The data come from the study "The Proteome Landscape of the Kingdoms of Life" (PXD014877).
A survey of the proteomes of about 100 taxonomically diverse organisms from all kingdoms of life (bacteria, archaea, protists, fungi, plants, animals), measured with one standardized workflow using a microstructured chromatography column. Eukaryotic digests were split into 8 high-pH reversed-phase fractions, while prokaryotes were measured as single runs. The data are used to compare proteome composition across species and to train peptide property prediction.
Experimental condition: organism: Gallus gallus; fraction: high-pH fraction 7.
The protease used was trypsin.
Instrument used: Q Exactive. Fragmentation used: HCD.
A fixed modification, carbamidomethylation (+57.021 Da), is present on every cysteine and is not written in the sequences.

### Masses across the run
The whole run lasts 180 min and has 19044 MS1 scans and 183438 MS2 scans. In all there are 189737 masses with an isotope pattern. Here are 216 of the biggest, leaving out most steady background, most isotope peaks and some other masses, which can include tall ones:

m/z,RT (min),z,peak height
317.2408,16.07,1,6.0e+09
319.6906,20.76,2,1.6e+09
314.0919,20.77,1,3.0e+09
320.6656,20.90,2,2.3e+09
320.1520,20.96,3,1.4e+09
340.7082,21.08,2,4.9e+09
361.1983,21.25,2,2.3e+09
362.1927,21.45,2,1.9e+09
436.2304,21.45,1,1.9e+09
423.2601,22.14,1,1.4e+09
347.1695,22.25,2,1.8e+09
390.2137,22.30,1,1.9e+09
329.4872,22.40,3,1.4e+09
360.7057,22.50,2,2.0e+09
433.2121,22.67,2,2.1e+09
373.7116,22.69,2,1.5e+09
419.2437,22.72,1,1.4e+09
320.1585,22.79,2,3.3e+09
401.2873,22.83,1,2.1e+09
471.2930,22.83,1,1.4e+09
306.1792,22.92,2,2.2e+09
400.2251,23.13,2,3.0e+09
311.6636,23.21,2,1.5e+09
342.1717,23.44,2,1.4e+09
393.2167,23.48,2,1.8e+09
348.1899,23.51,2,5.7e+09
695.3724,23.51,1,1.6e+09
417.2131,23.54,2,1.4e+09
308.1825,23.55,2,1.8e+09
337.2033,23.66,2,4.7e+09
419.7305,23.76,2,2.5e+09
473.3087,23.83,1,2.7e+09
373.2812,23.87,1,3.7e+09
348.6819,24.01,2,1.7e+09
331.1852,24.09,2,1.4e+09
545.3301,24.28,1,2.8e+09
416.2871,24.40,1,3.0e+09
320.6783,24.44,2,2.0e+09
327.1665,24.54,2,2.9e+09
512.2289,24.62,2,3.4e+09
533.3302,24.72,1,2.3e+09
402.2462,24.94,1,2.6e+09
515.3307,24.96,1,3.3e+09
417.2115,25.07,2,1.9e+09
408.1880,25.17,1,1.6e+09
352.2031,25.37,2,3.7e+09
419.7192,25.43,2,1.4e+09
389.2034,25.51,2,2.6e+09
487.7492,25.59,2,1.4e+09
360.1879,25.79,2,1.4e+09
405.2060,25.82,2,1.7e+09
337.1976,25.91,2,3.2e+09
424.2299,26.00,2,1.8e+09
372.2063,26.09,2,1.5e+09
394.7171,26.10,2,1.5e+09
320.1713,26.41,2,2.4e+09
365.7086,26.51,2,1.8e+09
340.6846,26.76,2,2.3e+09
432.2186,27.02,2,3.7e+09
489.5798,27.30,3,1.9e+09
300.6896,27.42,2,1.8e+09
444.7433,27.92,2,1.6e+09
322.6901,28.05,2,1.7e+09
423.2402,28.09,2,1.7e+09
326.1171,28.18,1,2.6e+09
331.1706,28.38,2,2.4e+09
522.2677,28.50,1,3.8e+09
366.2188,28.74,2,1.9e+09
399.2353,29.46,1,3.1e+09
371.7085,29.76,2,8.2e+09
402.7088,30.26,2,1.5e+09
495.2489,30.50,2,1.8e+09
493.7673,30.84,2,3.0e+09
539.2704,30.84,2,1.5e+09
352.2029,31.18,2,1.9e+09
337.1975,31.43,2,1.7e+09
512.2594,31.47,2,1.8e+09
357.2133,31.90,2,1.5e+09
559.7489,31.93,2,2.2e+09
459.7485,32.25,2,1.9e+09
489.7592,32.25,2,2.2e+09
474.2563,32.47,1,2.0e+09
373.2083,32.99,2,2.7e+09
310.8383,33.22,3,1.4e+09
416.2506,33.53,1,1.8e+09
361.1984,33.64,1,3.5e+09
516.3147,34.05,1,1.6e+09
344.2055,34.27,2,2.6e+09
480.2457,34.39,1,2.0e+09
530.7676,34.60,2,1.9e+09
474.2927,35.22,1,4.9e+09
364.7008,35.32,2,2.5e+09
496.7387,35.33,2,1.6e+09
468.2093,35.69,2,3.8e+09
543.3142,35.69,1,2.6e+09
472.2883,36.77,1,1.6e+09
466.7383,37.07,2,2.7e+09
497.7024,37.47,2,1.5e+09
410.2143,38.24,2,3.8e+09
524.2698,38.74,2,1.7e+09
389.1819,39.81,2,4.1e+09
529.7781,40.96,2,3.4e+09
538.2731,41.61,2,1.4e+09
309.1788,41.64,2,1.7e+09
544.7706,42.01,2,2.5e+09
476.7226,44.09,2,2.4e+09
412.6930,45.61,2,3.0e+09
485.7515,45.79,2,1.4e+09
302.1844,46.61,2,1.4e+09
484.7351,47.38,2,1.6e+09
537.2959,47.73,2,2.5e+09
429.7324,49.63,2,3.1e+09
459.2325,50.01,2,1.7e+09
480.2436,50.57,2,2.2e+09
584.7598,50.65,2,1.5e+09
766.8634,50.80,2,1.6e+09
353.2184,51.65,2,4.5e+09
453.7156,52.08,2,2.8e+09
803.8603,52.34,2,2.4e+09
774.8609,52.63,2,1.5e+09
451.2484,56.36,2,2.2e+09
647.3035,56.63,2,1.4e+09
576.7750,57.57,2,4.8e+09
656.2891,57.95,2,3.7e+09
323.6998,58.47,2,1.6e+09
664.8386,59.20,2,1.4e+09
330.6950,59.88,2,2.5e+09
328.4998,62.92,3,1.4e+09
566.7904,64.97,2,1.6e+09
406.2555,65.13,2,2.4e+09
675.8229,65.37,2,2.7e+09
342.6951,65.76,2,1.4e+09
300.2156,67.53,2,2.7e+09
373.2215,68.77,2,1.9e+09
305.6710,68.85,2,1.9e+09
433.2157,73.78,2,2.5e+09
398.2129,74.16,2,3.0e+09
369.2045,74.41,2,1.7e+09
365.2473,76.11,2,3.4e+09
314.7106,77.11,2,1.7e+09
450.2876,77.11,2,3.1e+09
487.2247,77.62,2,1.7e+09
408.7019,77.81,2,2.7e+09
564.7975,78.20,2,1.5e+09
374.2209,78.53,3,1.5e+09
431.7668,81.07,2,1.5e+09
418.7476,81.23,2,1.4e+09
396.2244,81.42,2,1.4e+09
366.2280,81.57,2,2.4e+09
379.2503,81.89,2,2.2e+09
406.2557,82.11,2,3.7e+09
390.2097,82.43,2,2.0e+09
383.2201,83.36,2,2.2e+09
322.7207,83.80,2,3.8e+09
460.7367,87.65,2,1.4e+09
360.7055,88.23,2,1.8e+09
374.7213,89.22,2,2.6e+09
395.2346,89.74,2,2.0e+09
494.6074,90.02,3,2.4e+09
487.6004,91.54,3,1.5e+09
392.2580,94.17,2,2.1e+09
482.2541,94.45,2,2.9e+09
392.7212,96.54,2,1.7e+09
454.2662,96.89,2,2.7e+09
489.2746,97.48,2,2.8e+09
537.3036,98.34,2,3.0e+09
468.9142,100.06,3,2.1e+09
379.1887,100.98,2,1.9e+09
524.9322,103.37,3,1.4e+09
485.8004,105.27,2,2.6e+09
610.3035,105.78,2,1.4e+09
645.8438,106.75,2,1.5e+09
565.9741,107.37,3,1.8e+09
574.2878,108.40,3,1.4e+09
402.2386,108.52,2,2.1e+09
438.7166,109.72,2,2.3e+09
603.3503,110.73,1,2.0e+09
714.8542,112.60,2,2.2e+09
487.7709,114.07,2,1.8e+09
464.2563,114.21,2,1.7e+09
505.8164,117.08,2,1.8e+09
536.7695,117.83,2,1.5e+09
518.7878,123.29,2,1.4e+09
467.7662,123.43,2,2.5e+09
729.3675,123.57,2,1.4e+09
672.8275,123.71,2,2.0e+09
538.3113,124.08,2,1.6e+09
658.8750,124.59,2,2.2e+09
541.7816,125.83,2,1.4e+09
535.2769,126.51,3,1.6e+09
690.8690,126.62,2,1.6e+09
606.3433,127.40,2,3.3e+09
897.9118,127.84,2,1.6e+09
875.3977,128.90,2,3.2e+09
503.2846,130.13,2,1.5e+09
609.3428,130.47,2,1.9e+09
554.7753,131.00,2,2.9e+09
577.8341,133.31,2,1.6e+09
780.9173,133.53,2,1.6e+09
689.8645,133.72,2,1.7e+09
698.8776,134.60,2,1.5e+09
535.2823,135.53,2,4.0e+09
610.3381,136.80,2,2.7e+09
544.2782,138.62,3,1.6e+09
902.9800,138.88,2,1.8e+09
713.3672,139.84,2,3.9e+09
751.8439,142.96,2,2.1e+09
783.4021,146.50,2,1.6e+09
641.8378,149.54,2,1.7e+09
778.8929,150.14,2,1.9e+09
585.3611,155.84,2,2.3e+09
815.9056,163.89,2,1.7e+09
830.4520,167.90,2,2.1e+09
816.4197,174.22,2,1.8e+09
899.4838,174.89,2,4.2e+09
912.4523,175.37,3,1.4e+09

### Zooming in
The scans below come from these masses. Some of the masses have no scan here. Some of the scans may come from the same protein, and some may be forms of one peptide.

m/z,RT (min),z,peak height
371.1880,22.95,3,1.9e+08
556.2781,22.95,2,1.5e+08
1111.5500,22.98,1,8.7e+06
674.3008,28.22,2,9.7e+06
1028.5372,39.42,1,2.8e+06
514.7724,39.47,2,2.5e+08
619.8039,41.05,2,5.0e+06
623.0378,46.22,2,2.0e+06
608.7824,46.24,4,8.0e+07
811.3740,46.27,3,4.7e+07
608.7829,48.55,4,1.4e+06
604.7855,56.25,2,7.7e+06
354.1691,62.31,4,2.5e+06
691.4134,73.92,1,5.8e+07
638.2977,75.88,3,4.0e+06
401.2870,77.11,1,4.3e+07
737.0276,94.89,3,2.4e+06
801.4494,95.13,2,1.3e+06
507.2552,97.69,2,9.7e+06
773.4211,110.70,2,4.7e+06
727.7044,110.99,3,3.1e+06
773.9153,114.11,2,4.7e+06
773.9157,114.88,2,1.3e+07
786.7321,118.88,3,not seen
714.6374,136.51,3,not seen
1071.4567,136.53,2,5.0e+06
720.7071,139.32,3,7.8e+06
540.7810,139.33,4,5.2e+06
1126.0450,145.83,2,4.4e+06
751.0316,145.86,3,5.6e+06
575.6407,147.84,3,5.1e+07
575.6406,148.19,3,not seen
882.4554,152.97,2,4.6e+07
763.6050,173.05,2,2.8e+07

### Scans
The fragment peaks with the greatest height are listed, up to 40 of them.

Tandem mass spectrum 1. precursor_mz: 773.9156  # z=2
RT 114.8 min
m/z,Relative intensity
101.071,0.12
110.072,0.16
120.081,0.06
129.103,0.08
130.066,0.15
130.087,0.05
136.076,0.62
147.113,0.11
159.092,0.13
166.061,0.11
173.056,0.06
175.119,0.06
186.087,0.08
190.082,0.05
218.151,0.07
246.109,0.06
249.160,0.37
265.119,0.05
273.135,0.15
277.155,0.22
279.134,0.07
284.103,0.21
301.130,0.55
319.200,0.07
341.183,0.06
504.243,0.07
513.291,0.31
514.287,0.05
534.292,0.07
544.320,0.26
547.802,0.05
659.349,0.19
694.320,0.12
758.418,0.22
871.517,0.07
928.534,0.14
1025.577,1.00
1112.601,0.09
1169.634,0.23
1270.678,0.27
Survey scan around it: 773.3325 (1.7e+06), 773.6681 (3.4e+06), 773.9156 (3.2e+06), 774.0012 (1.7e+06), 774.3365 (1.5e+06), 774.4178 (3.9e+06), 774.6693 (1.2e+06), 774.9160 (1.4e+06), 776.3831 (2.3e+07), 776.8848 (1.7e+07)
Fragment ions: 1025.577 -> y10, 136.076 -> imm Y, 249.160 -> a2, 513.291 -> y10²⁺, 1270.678 -> y13, 544.320 -> y5, 1169.634 -> y12, 277.155 -> b2, 758.418 -> y7, 659.349 -> y6, 101.071 -> imm Q, 1112.601 -> y11, 504.243 -> b5-H2O, 246.109 -> int TGS, 175.119 -> y1, 173.056 -> int N[+0.9840]G, 265.119 -> int YT, 547.802 -> y11-H2O²⁺
Rank 1: LYTGSPGLVN[+0.9840]GLQAR - 99%

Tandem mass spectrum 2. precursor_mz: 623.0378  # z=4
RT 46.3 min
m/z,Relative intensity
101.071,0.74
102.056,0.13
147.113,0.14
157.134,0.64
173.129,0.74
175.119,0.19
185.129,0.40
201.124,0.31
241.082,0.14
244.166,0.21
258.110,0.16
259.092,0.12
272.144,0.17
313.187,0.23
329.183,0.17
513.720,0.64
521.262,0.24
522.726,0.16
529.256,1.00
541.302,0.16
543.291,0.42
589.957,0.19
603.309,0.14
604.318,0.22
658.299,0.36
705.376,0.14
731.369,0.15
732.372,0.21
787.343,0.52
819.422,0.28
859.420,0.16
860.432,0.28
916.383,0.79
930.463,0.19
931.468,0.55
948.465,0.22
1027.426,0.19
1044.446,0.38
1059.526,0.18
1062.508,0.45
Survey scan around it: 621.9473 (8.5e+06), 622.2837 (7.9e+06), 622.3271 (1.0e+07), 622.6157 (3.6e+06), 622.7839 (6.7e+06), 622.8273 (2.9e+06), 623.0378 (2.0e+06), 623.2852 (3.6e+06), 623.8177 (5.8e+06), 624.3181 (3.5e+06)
Fragment ions: no ion series assigned
Rank 1: none found

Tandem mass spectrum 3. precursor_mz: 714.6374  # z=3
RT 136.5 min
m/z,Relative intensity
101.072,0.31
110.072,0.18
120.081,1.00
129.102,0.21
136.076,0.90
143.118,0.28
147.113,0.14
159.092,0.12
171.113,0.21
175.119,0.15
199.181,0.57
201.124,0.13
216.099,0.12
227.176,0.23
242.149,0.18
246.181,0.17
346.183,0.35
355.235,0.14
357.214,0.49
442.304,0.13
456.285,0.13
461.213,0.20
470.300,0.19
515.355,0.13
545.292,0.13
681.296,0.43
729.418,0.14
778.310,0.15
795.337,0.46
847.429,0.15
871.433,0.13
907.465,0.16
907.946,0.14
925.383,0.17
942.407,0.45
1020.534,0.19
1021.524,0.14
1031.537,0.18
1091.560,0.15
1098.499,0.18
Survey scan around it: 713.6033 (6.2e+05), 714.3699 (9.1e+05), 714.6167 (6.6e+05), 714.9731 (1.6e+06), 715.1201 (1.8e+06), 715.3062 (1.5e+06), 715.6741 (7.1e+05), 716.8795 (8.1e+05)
Fragment ions: 120.081 -> imm F, 136.076 -> imm Y, 795.337 -> y7, 942.407 -> y8, 681.296 -> y6, 346.183 -> y3, 461.213 -> y4, 1098.499 -> y10, 925.383 -> y8-NH3, 175.119 -> y1, 778.310 -> y7-NH3
Rank 1: SENNCYLYGVFNGYDGNR - 90%

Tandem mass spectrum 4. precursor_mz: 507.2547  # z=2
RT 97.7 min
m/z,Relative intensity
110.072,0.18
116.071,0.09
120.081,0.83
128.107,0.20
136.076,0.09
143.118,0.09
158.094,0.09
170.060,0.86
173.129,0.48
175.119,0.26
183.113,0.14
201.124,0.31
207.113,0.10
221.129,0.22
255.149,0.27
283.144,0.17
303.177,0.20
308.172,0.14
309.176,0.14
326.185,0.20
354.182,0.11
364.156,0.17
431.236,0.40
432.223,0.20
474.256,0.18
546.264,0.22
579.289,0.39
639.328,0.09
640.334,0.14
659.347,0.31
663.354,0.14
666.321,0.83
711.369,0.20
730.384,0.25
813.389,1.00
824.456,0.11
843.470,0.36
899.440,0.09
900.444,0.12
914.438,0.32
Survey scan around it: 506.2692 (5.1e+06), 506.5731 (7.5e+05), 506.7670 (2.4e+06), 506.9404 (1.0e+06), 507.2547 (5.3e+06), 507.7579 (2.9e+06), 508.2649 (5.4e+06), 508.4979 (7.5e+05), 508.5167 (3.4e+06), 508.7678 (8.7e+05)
Fragment ions: 813.389 -> y7, 120.081 -> imm F, 666.321 -> y6, 173.129 -> a2, 579.289 -> y5, 914.438 -> y8, 201.124 -> b2, 175.119 -> y1, 432.223 -> y4, 303.177 -> y3, 183.113 -> b2-H2O, 158.094 -> y1-NH3
Rank 1: VTFSFEAGR - 99%

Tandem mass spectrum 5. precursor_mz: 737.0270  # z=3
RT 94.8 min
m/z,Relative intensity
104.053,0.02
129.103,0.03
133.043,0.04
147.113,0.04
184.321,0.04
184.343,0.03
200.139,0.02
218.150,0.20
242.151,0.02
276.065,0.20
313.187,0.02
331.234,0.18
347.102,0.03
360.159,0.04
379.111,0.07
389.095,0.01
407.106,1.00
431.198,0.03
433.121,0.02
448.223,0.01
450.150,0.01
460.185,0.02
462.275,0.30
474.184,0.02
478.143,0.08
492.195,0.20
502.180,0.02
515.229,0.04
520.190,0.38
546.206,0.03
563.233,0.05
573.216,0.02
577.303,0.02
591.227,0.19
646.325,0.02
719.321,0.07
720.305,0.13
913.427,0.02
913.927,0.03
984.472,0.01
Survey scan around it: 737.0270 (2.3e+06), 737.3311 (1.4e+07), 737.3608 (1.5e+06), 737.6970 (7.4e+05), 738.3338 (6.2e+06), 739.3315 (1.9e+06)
Fragment ions: no ion series assigned
Rank 1: unidentified

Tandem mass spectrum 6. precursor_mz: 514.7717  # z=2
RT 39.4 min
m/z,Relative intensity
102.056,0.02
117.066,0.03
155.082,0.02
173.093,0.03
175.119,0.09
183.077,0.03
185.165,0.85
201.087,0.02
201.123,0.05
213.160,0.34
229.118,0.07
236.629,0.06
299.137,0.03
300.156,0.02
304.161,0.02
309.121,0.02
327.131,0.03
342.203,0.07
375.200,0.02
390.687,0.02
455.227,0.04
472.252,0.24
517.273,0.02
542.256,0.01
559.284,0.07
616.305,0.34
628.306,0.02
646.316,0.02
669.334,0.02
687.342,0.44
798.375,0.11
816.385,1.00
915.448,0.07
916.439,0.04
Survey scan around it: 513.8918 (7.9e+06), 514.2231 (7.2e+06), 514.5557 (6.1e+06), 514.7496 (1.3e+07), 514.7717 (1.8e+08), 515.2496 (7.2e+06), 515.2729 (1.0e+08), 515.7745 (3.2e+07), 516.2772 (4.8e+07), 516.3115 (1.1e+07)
Fragment ions: 816.385 -> y8, 185.165 -> a2, 687.342 -> y7, 616.305 -> y6, 213.160 -> b2, 472.252 -> y4, 798.375 -> y8-H2O, 175.119 -> y1, 342.203 -> b3, 915.448 -> y9, 229.118 -> int VE, 559.284 -> y5, 201.123 -> int VE-CO, 455.227 -> y4-NH3, 183.077 -> int EA-H2O, 173.093 -> int EA-CO, 375.200 -> y3, 201.087 -> int EA, 102.056 -> imm E, 669.334 -> y7-H2O, 304.161 -> y2, 300.156 -> int VEA, 542.256 -> y5-NH3
Rank 1: LVEAGSPAER - 99%

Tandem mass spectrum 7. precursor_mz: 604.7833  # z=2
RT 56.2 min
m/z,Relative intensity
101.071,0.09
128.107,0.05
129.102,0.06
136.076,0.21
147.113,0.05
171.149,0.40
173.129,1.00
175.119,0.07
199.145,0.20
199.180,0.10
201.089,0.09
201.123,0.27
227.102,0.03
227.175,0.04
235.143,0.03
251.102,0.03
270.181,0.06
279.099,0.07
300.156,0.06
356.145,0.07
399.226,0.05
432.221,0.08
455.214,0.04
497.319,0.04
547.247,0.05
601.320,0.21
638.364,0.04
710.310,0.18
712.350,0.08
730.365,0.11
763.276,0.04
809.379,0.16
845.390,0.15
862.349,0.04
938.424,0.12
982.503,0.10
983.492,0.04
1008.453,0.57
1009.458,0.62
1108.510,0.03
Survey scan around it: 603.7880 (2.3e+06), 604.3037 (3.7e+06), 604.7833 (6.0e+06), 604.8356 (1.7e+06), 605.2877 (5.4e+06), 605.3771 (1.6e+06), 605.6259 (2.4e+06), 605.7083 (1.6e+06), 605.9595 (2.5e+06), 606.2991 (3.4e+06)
Fragment ions: 173.129 -> a2, 1009.458 -> y8+i, 1008.453 -> y8, 201.123 -> b2, 136.076 -> imm Y, 601.320 -> y5, 845.390 -> y7, 730.365 -> y6, 712.350 -> y6-H2O, 356.145 -> int EPE, 279.099 -> int YD, 129.102 -> y1-H2O, 147.113 -> y1, 455.214 -> int PEEV, 251.102 -> int YD-CO, 227.102 -> int EP
Rank 1: TVYDEPEEVK - 90%

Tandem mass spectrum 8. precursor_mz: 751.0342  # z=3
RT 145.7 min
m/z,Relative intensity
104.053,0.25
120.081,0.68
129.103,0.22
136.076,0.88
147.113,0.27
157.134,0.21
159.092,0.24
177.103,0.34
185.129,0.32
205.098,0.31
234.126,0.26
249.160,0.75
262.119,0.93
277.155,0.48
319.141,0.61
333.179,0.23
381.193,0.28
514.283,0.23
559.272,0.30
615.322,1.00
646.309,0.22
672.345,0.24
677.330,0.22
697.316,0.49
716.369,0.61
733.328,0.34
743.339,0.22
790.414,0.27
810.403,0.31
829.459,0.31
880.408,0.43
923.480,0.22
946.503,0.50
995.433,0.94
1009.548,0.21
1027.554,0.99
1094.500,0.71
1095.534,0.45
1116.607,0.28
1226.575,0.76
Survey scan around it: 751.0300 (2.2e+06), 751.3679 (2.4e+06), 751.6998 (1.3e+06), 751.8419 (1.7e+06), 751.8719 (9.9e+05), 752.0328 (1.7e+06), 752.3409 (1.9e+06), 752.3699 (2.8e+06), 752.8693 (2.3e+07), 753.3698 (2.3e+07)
Fragment ions: 615.322 -> y6, 1027.554 -> y10, 262.119 -> b2, 136.076 -> imm Y, 120.081 -> imm F, 319.141 -> b3, 716.369 -> y7, 829.459 -> y8, 234.126 -> a2, 104.053 -> imm M, 514.283 -> y10²⁺, 1009.548 -> y10-H2O
Rank 1: NFGYPLGEMSQPTLTPTQGGR - 90%
Probably co-isolated: GFGFVDFSSPEDAK [z=2] - 147.113 -> y1, 205.098 -> b2, 333.179 -> y3, 559.272 -> y5, 646.309 -> y6, 880.408 -> y8, 995.433 -> y9, 1094.500 -> y10

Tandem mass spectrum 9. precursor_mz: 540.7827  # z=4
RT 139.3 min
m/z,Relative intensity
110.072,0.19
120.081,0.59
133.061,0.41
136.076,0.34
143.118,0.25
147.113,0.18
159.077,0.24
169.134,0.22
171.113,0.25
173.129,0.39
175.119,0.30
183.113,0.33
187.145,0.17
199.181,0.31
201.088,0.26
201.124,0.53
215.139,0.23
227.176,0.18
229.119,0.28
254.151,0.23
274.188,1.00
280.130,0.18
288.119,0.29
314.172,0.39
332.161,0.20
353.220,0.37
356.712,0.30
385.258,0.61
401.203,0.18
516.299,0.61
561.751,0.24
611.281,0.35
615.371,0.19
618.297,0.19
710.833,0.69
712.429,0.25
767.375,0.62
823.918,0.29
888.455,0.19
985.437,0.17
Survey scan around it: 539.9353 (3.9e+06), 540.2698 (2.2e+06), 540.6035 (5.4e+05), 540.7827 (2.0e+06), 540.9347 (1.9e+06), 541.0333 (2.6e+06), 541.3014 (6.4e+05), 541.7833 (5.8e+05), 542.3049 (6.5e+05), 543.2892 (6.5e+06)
Fragment ions: 274.188 -> y2, 710.833 -> y13²⁺, 767.375 -> y14²⁺, 201.124 -> b2, 314.172 -> int AEL, 173.129 -> a2, 183.113 -> b2-H2O, 199.181 -> int LL-CO, 175.119 -> y1, 823.918 -> y15²⁺, 288.119 -> int SAE, 201.088 -> int AE, 171.113 -> int LG, 143.118 -> int LG-CO, 159.077 -> int SA, 561.751 -> y10²⁺, 254.151 -> b3-H2O, 110.072 -> imm H, 618.297 -> y11²⁺, 227.176 -> int LL, 401.203 -> b4, 985.437 -> y9
Rank 1: LSAELLLGQLHADHSDADVR - 99%

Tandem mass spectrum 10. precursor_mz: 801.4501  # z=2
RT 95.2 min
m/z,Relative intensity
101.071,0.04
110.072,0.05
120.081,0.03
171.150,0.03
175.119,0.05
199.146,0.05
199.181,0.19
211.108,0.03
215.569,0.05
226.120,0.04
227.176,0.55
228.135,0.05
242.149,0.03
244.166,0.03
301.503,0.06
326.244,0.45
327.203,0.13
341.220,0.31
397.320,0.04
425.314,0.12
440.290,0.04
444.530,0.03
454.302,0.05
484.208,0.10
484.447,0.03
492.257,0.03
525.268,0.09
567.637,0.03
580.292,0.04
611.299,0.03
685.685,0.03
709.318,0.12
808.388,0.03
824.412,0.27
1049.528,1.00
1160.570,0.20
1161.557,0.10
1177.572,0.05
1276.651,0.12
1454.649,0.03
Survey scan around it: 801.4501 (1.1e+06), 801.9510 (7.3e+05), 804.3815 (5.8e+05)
Fragment ions: 1049.528 -> y9, 227.176 -> b2, 326.244 -> b3, 341.220 -> y3, 824.412 -> y7, 1160.570 -> y10-NH3, 199.181 -> a2, 327.203 -> int VVQ, 425.314 -> b4, 1276.651 -> y11, 709.318 -> int PQPEEQ, 484.208 -> int QPEE, 525.268 -> y9²⁺, 228.135 -> int VQ, 199.146 -> int VV, 1177.572 -> y10, 440.290 -> int LVVQ, 101.071 -> imm Q, 226.120 -> int QP, 580.292 -> y10-H2O²⁺, 397.320 -> a4, 244.166 -> y2, 171.150 -> int VV-CO
Rank 1: LLVVQPQPEEQPPK - 99%

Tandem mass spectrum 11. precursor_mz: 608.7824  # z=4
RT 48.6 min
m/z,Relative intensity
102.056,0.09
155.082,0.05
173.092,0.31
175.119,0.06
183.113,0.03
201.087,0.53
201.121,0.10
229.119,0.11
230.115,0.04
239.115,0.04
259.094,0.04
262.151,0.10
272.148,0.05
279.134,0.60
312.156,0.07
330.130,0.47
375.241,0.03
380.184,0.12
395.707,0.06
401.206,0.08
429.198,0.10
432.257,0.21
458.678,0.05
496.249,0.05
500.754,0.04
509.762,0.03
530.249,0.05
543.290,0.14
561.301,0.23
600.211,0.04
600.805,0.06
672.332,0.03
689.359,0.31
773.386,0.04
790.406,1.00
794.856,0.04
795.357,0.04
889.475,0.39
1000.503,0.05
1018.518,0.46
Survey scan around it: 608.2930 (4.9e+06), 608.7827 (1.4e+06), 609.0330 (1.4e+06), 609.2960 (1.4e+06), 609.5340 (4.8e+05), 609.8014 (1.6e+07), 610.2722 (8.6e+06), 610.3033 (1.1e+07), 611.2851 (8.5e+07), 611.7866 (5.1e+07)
Fragment ions: 543.290 -> y5, 102.056 -> imm E, 175.119 -> y1, 272.148 -> y5²⁺, 239.115 -> b2, 795.357 -> b15²⁺+i, 773.386 -> y7, 794.856 -> b15²⁺
Rank 1: THSDPDGEAQREPPAAETPAAER - 60%

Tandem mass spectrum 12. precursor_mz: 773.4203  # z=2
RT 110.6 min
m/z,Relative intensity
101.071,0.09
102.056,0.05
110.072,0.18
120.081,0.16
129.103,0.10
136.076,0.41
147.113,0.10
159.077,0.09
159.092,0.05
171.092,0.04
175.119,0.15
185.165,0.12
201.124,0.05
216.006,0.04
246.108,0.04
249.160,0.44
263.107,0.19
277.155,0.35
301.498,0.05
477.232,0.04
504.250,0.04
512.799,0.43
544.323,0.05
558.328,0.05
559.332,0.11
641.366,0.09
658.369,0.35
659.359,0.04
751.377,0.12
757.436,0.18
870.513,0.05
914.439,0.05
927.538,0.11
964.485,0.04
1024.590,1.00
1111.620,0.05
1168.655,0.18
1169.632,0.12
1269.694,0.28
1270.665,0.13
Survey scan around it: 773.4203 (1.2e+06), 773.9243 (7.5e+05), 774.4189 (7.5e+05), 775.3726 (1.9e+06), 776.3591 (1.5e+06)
Against scan 1, the neutral mass is about 0.99 Da lighter. Recurring here: that scan's b2, y1 and y5. Moved by the same mass, divided by the ion's charge: scan 1's y6 to 658.369, y7 to 757.436, y10 to 1024.590, y10²⁺ to 512.799, y11 to 1111.620.
Fragment ions: 1024.590 -> y10, 249.160 -> a2, 512.799 -> y10²⁺, 136.076 -> imm Y, 277.155 -> b2, 658.369 -> y6, 1269.694 -> y13, 1168.655 -> y12, 757.436 -> y7, 175.119 -> y1, 927.538 -> y9, 159.077 -> int TG, 101.071 -> imm Q, 544.323 -> y5, 1111.620 -> y11, 870.513 -> y8, 504.250 -> b5-H2O, 246.108 -> int TGS
Rank 1: LYTGSPGLVNGLQAR - 99%

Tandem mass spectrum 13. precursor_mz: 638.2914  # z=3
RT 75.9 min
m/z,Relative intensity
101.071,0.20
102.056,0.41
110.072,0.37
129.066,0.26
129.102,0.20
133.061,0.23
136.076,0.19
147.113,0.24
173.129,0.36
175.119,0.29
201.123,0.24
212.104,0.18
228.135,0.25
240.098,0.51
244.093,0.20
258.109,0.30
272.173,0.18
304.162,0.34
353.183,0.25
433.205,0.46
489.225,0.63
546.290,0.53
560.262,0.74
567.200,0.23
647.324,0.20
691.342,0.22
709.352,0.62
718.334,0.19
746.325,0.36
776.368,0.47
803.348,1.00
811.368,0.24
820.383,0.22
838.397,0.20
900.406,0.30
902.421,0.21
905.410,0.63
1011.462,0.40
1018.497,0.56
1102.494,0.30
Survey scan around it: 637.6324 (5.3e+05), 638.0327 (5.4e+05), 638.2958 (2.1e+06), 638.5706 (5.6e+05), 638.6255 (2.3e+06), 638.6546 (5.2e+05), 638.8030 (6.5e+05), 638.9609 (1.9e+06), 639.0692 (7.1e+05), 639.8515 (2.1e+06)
Fragment ions: 803.348 -> y8, 560.262 -> y5, 489.225 -> y4, 240.098 -> int GEA-H2O, 102.056 -> imm E, 1011.462 -> b9, 110.072 -> imm H, 746.325 -> y7, 173.129 -> a2, 900.406 -> y17²⁺, 1102.494 -> y11, 258.109 -> int GEA, 175.119 -> y1, 129.066 -> int AG, 201.123 -> b2, 811.368 -> b7, 902.421 -> y9, 101.071 -> int AG-CO, 244.093 -> int GGE, 272.173 -> y2
Rank 1: LSDCVHVAEVGGEAGCPR - 99%

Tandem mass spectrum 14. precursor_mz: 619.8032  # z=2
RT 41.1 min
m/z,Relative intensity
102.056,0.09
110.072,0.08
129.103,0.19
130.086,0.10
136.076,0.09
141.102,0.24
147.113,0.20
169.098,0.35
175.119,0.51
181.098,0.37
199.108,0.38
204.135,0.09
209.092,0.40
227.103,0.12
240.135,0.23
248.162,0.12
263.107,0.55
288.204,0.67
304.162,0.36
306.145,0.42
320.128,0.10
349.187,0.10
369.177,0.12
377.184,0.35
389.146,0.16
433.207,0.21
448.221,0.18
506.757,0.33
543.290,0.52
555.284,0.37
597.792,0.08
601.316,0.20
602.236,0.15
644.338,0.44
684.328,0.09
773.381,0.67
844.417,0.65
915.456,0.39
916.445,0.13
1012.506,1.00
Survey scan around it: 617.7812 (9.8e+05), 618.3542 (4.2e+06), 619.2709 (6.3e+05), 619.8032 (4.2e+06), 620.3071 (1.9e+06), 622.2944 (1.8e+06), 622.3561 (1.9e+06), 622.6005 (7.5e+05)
Fragment ions: 1012.506 -> y10, 773.381 -> y7, 844.417 -> y8, 543.290 -> y5, 175.119 -> y1, 644.338 -> y6, 306.145 -> b3-H2O, 209.092 -> b2-H2O, 915.456 -> y9, 199.108 -> a2, 555.284 -> y11²⁺, 304.162 -> y2, 169.098 -> int PA, 377.184 -> b4-H2O, 506.757 -> y10²⁺, 141.102 -> int PA-CO, 240.135 -> int PAA, 448.221 -> b5-H2O, 227.103 -> b2, 369.177 -> int PAAE, 102.056 -> a1
Rank 1: EPPAAETPAAER - 99%

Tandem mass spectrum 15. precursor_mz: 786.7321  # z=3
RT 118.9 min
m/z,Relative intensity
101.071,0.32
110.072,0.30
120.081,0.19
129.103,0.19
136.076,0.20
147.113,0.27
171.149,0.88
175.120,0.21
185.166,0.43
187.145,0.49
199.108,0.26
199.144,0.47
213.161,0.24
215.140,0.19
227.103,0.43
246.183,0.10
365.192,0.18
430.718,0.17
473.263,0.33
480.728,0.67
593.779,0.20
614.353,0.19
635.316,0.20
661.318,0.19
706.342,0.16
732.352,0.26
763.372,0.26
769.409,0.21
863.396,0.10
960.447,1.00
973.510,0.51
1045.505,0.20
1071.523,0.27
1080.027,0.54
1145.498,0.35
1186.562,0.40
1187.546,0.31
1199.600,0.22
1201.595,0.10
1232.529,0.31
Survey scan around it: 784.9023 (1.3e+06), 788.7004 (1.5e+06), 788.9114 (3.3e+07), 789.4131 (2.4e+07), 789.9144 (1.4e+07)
Fragment ions: 960.447 -> y9, 171.149 -> a2, 480.728 -> y9²⁺, 1080.027 -> y21²⁺, 199.144 -> b2, 227.103 -> int PE, 110.072 -> imm H, 1071.523 -> y21-NH3²⁺, 147.113 -> y1, 732.352 -> y7, 199.108 -> int PE-CO, 635.316 -> int PSEAHL, 593.779 -> y11²⁺, 129.103 -> y1-H2O, 661.318 -> y6, 863.396 -> y8
Rank 1: VVPSEAHLAGPLPEPMANGDVEK isolated at M+1 - 90%

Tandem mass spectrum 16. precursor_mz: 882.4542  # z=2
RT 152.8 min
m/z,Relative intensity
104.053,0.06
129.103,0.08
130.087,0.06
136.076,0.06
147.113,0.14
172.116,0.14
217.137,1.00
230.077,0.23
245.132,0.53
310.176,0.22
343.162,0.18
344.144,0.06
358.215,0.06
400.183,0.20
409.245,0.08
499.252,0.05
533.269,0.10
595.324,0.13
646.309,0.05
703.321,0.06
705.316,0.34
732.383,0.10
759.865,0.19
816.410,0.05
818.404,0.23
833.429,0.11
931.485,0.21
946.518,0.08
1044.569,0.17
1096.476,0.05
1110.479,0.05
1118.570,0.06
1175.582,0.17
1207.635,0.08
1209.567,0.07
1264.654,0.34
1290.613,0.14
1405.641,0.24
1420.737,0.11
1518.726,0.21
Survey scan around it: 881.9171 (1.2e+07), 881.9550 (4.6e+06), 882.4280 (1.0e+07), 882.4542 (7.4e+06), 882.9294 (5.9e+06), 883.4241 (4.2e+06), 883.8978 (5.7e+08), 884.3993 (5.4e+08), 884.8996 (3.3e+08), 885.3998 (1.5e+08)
Fragment ions: no ion series assigned
Rank 1: no reliable match

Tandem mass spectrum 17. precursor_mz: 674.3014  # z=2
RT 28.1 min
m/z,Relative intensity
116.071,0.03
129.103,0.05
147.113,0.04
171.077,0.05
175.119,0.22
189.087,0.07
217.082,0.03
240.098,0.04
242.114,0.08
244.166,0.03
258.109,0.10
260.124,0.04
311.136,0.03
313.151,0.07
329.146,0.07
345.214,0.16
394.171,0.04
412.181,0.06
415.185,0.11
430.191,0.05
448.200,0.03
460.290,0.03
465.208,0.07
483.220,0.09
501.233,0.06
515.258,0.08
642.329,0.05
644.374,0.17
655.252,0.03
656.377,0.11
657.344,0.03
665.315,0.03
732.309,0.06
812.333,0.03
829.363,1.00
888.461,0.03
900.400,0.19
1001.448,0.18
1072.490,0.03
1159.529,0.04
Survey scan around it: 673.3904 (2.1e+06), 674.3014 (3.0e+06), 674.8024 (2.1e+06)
Fragment ions: 829.363 -> y7, 175.119 -> y1, 900.400 -> y8, 1001.448 -> y9, 415.185 -> y7²⁺, 258.109 -> b3-H2O, 242.114 -> int TSA-H2O, 515.258 -> y4, 329.146 -> b4-H2O, 189.087 -> b2, 501.233 -> y9²⁺, 732.309 -> y6, 171.077 -> b2-H2O, 430.191 -> b5-H2O, 260.124 -> int TSA, 1072.490 -> y10, 448.200 -> b5, 812.333 -> y7-NH3, 655.252 -> int PGCPQD
Rank 1: STSATAPGCPQDR - 99%

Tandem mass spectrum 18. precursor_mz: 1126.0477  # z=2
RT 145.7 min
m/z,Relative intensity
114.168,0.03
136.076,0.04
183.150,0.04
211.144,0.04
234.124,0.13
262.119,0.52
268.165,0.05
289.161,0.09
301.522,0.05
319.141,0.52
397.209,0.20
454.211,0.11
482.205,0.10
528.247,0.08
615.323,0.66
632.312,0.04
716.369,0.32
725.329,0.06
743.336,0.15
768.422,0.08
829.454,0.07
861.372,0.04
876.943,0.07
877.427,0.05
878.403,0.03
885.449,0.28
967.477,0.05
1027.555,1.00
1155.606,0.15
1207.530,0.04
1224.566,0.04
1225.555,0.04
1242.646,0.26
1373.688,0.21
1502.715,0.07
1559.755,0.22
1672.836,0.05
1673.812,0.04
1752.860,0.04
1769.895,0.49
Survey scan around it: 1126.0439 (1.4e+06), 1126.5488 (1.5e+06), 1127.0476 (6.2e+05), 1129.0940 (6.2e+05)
Same neutral mass as scan 8, at another charge and at about the same time. Recurring here: that scan's b2, b3, y6, y7, y8 and y10.
Fragment ions: 1027.555 -> y10, 615.323 -> y6, 319.141 -> b3, 262.119 -> b2, 1769.895 -> y17, 716.369 -> y7, 885.449 -> y17²⁺, 1242.646 -> y12, 1559.755 -> y15, 1373.688 -> y13, 397.209 -> int PLGE, 1155.606 -> y11, 234.124 -> a2, 454.211 -> a4, 482.205 -> b4, 289.161 -> y3, 528.247 -> int PLGEM, 829.454 -> y8, 876.943 -> y17-NH3²⁺, 268.165 -> int PLG, 1672.836 -> y16, 211.144 -> int PL, 1752.860 -> y17-NH3, 183.150 -> int PL-CO, 861.372 -> b8-NH3, 136.076 -> imm Y, 878.403 -> b8
Rank 1: NFGYPLGEMSQPTLTPTQGGR - 99%

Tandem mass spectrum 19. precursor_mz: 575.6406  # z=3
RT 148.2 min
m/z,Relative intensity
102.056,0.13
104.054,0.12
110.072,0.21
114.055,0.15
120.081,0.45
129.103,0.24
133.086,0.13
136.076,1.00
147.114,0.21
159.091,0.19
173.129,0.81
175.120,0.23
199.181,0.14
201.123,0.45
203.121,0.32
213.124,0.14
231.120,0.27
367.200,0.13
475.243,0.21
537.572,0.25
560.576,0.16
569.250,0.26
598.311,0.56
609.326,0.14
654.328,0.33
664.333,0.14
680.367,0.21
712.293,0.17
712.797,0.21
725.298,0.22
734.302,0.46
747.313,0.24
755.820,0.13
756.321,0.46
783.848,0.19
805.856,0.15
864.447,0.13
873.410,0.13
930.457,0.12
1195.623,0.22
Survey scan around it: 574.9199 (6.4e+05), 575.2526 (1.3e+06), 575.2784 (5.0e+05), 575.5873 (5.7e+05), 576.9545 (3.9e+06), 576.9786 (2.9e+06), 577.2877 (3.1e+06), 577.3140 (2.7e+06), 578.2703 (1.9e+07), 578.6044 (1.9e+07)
Fragment ions: 173.129 -> a2, 598.311 -> y11²⁺, 201.123 -> b2, 129.103 -> y1-H2O, 1195.623 -> y11, 110.072 -> imm H, 147.114 -> y1, 680.367 -> b7-H2O, 104.054 -> imm M
Rank 1: TVMVVPADGIHVIMDK - 60%

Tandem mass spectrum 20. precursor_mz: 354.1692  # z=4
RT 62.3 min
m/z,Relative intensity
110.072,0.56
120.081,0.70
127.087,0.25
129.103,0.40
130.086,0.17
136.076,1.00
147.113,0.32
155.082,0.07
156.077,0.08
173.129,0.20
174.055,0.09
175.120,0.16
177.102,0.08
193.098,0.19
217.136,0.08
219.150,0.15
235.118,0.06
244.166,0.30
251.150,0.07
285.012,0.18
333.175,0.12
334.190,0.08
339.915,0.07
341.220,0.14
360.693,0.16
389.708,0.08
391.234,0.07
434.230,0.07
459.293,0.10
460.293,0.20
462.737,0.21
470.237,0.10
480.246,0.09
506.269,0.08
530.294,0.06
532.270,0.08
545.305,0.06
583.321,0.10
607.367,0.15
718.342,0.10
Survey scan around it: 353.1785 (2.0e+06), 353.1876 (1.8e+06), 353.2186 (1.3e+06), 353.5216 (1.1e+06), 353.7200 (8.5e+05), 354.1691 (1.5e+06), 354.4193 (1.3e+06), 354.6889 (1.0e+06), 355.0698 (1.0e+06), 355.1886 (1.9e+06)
Fragment ions: 136.076 -> imm Y, 120.081 -> imm F, 110.072 -> imm H, 129.103 -> y1-H2O, 147.113 -> y1, 127.087 -> a2, 462.737 -> y8²⁺, 130.086 -> y1-NH3, 360.693 -> y6²⁺, 333.175 -> y3, 583.321 -> y5, 470.237 -> y4, 339.915 -> y12⁴⁺, 155.082 -> b2, 251.150 -> int HL, 434.230 -> y7²⁺
Rank 1: GPDGYGFHLHGEK - 99%

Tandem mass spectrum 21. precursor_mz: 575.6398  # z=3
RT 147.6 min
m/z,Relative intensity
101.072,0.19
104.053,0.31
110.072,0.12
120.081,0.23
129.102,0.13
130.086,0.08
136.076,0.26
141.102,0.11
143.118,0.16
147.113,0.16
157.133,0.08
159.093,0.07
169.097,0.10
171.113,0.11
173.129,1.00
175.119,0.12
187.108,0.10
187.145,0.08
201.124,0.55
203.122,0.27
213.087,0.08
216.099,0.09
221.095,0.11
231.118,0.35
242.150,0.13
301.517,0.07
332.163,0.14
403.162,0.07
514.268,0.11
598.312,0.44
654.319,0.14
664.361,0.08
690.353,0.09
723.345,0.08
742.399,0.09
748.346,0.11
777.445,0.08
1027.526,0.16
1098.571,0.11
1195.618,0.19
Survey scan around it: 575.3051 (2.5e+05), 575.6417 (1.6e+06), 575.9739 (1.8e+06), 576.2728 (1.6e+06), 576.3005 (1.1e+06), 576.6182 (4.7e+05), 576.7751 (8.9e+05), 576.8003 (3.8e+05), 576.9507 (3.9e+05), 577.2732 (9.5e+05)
Fragment ions: 173.129 -> a2, 201.124 -> b2, 598.312 -> y11²⁺, 231.118 -> int VM, 104.053 -> imm M, 203.122 -> int VM-CO, 1195.618 -> y11, 1027.526 -> y9, 147.113 -> y1, 143.118 -> int GI-CO, 332.163 -> b3, 129.102 -> y1-H2O, 110.072 -> imm H, 1098.571 -> y10, 514.268 -> y9²⁺, 171.113 -> int GI, 141.102 -> int PA-CO, 169.097 -> int PA, 742.399 -> y6, 130.086 -> y1-NH3
Rank 1: TVMVVPADGIHVIMDK - 90%

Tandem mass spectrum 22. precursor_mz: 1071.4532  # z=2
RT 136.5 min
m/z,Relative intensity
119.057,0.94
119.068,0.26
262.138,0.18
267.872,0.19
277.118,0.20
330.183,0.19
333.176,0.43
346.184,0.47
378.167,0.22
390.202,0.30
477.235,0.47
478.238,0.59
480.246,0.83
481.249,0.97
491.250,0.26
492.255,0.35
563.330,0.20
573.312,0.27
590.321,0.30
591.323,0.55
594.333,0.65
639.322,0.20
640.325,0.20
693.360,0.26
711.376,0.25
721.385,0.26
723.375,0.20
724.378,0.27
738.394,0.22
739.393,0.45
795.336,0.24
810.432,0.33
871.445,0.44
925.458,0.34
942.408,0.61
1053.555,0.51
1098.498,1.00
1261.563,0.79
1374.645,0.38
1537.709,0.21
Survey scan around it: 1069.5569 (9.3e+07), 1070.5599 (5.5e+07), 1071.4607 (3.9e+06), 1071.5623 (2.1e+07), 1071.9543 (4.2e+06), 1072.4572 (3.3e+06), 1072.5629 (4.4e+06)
Same neutral mass as scan 3, at another charge and at about the same time. The peaks in common include that scan's y3, y7, y8 and y10.
Fragment ions: 1098.498 -> y10, 1261.563 -> y11, 942.408 -> y8, 346.184 -> y3, 1374.645 -> y12, 795.336 -> y7, 1537.709 -> y13
Rank 1: SENNCYLYGVFNGYDGNR - 90%

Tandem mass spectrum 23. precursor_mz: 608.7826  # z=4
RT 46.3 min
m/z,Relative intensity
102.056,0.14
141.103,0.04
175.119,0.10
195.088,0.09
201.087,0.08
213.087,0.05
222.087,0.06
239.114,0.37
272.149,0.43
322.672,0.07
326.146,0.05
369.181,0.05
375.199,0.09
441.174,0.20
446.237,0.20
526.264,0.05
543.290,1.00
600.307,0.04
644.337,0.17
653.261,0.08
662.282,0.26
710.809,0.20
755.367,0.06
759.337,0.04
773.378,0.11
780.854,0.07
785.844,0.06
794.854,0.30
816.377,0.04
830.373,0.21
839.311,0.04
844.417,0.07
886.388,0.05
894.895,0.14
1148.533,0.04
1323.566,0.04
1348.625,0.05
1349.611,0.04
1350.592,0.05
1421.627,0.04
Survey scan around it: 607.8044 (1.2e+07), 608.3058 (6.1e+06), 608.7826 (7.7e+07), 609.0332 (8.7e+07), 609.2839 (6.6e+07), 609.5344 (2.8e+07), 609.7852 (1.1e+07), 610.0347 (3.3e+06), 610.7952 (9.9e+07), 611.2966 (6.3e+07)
Against scan 14, the neutral mass is about 1193.51 Da heavier. Recurring here: scan 14's y1, y5, y6, y7 and y8.
Fragment ions: 543.290 -> y5, 272.149 -> y5²⁺, 239.114 -> b2, 794.854 -> b15²⁺, 662.282 -> b12²⁺, 830.373 -> b16²⁺, 441.174 -> b4, 710.809 -> b13²⁺, 446.237 -> y4, 644.337 -> y6, 894.895 -> b17²⁺, 102.056 -> imm E, 773.378 -> y7, 175.119 -> y1, 375.199 -> y3, 201.087 -> int EA, 322.672 -> y6²⁺, 844.417 -> y8, 755.367 -> y7-H2O, 785.844 -> b15-H2O²⁺, 326.146 -> b3, 213.087 -> int DP, 886.388 -> b17-NH3²⁺, 526.264 -> y5-NH3, 759.337 -> b14²⁺, 839.311 -> b8, 1323.566 -> b12
Rank 1: THSDPDGEAQREPPAAETPAAER - 99%

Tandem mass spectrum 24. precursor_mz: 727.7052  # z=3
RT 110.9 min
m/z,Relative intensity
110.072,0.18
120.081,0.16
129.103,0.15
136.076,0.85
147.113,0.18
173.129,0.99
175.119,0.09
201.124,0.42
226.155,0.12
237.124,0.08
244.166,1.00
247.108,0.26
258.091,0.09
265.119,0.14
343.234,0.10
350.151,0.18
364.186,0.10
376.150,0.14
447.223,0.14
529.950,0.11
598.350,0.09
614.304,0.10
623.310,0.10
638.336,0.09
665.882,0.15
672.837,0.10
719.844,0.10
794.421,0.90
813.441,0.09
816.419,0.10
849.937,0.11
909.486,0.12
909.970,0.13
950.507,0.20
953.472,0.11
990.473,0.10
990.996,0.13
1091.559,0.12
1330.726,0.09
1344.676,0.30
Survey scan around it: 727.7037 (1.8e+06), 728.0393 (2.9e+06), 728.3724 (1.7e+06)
Fragment ions: 244.166 -> y2, 173.129 -> a2, 794.421 -> y15²⁺, 136.076 -> imm Y, 201.124 -> b2, 247.108 -> int YT-H2O, 950.507 -> y9, 147.113 -> y1, 110.072 -> imm H, 129.103 -> y1-H2O, 665.882 -> y13²⁺, 447.223 -> b4-H2O, 265.119 -> int YT, 990.996 -> y18²⁺, 226.155 -> y2-H2O, 849.937 -> y16-H2O²⁺, 343.234 -> y3, 364.186 -> b3, 638.336 -> int PCGPLI, 258.091 -> int PC, 813.441 -> y8, 598.350 -> y6, 237.124 -> int YT-CO
Rank 1: SIYTEPCGPLIHTNPSAVPK - 99%

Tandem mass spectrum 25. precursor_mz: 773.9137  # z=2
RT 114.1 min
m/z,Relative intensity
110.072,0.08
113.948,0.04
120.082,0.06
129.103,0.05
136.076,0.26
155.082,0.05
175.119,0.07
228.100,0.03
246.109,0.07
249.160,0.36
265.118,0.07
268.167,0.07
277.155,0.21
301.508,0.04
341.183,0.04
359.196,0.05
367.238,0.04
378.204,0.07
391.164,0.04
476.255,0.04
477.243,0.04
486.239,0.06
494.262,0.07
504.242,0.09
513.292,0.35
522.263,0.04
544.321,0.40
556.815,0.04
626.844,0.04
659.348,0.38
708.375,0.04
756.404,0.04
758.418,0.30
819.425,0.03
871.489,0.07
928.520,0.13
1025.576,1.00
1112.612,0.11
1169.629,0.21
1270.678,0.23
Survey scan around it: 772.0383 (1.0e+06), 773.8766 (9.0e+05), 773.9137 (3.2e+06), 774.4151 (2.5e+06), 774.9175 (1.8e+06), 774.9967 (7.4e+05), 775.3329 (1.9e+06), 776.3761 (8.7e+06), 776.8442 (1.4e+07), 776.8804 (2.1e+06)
Same precursor as scan 1. Shared peaks include scan 1's y5, y6, y7, y10, y10²⁺, y11, y12 and y13.
Fragment ions: 1025.576 -> y10, 544.321 -> y5, 659.348 -> y6, 249.160 -> a2, 513.292 -> y10²⁺, 758.418 -> y7, 136.076 -> imm Y, 1270.678 -> y13, 277.155 -> b2, 1169.629 -> y12, 928.520 -> y9, 1112.612 -> y11, 504.242 -> b5-H2O, 268.167 -> int PGL, 265.118 -> int YT, 246.109 -> int TGS, 378.204 -> b3, 175.119 -> y1, 155.082 -> int PG, 708.375 -> y14-H2O²⁺, 626.844 -> y13-H2O²⁺, 228.100 -> int TGS-H2O
Rank 1: LYTGSPGLVN[+0.9840]GLQAR - 99%

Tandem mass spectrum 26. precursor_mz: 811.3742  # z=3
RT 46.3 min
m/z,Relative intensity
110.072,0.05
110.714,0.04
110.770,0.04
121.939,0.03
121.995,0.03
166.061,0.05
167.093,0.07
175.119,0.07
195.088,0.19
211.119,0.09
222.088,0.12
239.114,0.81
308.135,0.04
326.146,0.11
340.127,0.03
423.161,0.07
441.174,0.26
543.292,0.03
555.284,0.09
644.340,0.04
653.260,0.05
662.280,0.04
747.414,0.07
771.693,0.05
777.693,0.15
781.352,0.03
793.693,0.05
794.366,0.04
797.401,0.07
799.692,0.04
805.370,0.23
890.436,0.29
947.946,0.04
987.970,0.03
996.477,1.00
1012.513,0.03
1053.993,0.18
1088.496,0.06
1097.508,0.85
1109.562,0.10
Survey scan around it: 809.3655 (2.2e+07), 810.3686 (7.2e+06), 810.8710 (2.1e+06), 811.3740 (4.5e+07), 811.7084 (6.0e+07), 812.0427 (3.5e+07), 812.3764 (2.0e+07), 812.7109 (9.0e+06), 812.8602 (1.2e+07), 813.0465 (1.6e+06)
The same neutral mass as scan 23, at another charge and at about the same time. The peaks in common include scan 23's b2, b3, b4, b12²⁺, y1, y5 and y6.
Fragment ions: 996.477 -> y19²⁺, 1097.508 -> y21²⁺, 239.114 -> b2, 890.436 -> y17²⁺, 441.174 -> b4, 805.370 -> prec-H2O³⁺, 1053.993 -> y20²⁺, 777.693 -> y22³⁺, 326.146 -> b3, 1109.562 -> y11, 555.284 -> y11²⁺, 211.119 -> a2, 797.401 -> y15²⁺, 423.161 -> b4-H2O, 175.119 -> y1, 1088.496 -> y21-H2O²⁺, 653.260 -> b6, 110.072 -> imm H, 644.340 -> y6, 308.135 -> b3-H2O, 662.280 -> b12²⁺, 947.946 -> y18²⁺, 1012.513 -> y10, 987.970 -> y19-NH3²⁺, 340.127 -> int HSD, 543.292 -> y5
Rank 1: THSDPDGEAQREPPAAETPAAER - 99%

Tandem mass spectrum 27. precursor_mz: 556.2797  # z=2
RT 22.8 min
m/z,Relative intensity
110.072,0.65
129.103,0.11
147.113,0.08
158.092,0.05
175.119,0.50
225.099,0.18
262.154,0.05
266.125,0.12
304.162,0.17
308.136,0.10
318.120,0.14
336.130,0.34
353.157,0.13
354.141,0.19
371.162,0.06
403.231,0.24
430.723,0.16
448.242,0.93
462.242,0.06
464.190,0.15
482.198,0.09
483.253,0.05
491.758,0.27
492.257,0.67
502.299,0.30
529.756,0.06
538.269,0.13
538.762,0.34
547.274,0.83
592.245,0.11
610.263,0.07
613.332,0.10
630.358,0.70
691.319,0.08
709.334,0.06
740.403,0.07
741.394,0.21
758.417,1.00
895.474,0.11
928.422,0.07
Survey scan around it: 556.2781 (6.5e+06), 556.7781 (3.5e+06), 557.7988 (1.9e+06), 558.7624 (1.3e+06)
Fragment ions: 758.417 -> y6, 448.242 -> y7²⁺, 547.274 -> prec-H2O²⁺, 630.358 -> y5, 110.072 -> imm H, 175.119 -> y1, 336.130 -> b3-H2O, 502.299 -> y4, 491.758 -> y8²⁺, 403.231 -> y3, 741.394 -> y6-NH3, 354.141 -> b3, 225.099 -> int SH, 304.162 -> y2, 464.190 -> b4-H2O, 353.157 -> int SHQ, 266.125 -> int HQ, 592.245 -> b5-H2O, 895.474 -> y7, 613.332 -> y5-NH3, 482.198 -> b4, 691.319 -> b6-H2O, 610.263 -> b5, 740.403 -> y6-H2O, 709.334 -> b6, 158.092 -> y1-NH3
Rank 1: ESHQQVVER - 99%

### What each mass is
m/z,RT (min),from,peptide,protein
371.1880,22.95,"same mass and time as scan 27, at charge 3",ESHQQVVER,NHERF1
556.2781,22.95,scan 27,ESHQQVVER,NHERF1
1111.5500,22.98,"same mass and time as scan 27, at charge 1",ESHQQVVER,NHERF1
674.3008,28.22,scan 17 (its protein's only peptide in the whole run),STSATAPGCPQDR,CCDC61 (rests on one peptide)
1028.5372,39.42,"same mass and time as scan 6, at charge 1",LVEAGSPAER,NHERF1
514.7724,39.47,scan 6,LVEAGSPAER,NHERF1
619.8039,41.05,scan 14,EPPAAETPAAER,NHERF1
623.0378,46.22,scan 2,no label,-
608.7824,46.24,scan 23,THSDPDGEAQREPPAAETPAAER,NHERF1
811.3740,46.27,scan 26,THSDPDGEAQREPPAAETPAAER,NHERF1
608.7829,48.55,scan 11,THSDPDGEAQREPPAAETPAAER (uncertain),"NHERF1, if the peptide is right"
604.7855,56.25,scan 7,TVYDEPEEVK,DOK2
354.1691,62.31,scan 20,GPDGYGFHLHGEK,NHERF1
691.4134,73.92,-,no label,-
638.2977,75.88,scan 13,LSDCVHVAEVGGEAGCPR,DOK2
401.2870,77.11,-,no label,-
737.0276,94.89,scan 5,no label,-
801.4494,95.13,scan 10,LLVVQPQPEEQPPK,NHERF1
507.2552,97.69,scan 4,VTFSFEAGR,DOK2
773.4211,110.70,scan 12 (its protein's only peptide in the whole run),LYTGSPGLVNGLQAR,ERG28 (rests on one peptide)
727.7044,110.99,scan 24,SIYTEPCGPLIHTNPSAVPK,DOK2
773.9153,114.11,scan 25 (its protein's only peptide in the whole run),LYTGSPGLVN[+0.9840]GLQAR,ERG28 (rests on one peptide)
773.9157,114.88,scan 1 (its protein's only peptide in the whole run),LYTGSPGLVN[+0.9840]GLQAR,ERG28 (rests on one peptide)
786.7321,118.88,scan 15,VVPSEAHLAGPLPEPMANGDVEK isolated at M+1,NHERF1
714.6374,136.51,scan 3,SENNCYLYGVFNGYDGNR,TAB1
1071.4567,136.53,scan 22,SENNCYLYGVFNGYDGNR,TAB1
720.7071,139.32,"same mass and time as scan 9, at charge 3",LSAELLLGQLHADHSDADVR,TAB1
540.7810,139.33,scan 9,LSAELLLGQLHADHSDADVR,TAB1
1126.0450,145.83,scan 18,NFGYPLGEMSQPTLTPTQGGR,TAB1
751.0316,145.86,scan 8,NFGYPLGEMSQPTLTPTQGGR,TAB1
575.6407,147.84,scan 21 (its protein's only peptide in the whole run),TVMVVPADGIHVIMDK,BCCIP (rests on one peptide)
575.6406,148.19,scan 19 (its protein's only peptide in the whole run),TVMVVPADGIHVIMDK (uncertain),"BCCIP, if the peptide is right (rests on one peptide)"
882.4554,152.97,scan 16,no label,-
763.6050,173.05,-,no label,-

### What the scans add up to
- Scans 3, 8, 9, 18 and 22: 3 peptides of TGF-beta-activated kinase 1 and MAP3K7-binding protein 1 (TAB1, A0A8V0YG26). These scans cover residues 58-75, 84-103 and 364-384 of its 434 residues.
- Scans 4, 7, 13 and 24: 4 peptides of Docking protein 2 (DOK2, A0A8V0ZAN7). These scans cover residues 148-165, 295-303, 366-385 and 465-474 of its 536 residues.
- Scans 6, 10, 14, 15, 20, 23, 26 and 27: 7 peptides of Na(+)/H(+) exchange regulatory cofactor NHE-RF1 (NHERF1, Q5ZM14). These scans cover residues 19-31, 40-49, 69-77, 87-123 and 225-247 of its 333 residues. Scan 11 may belong here too.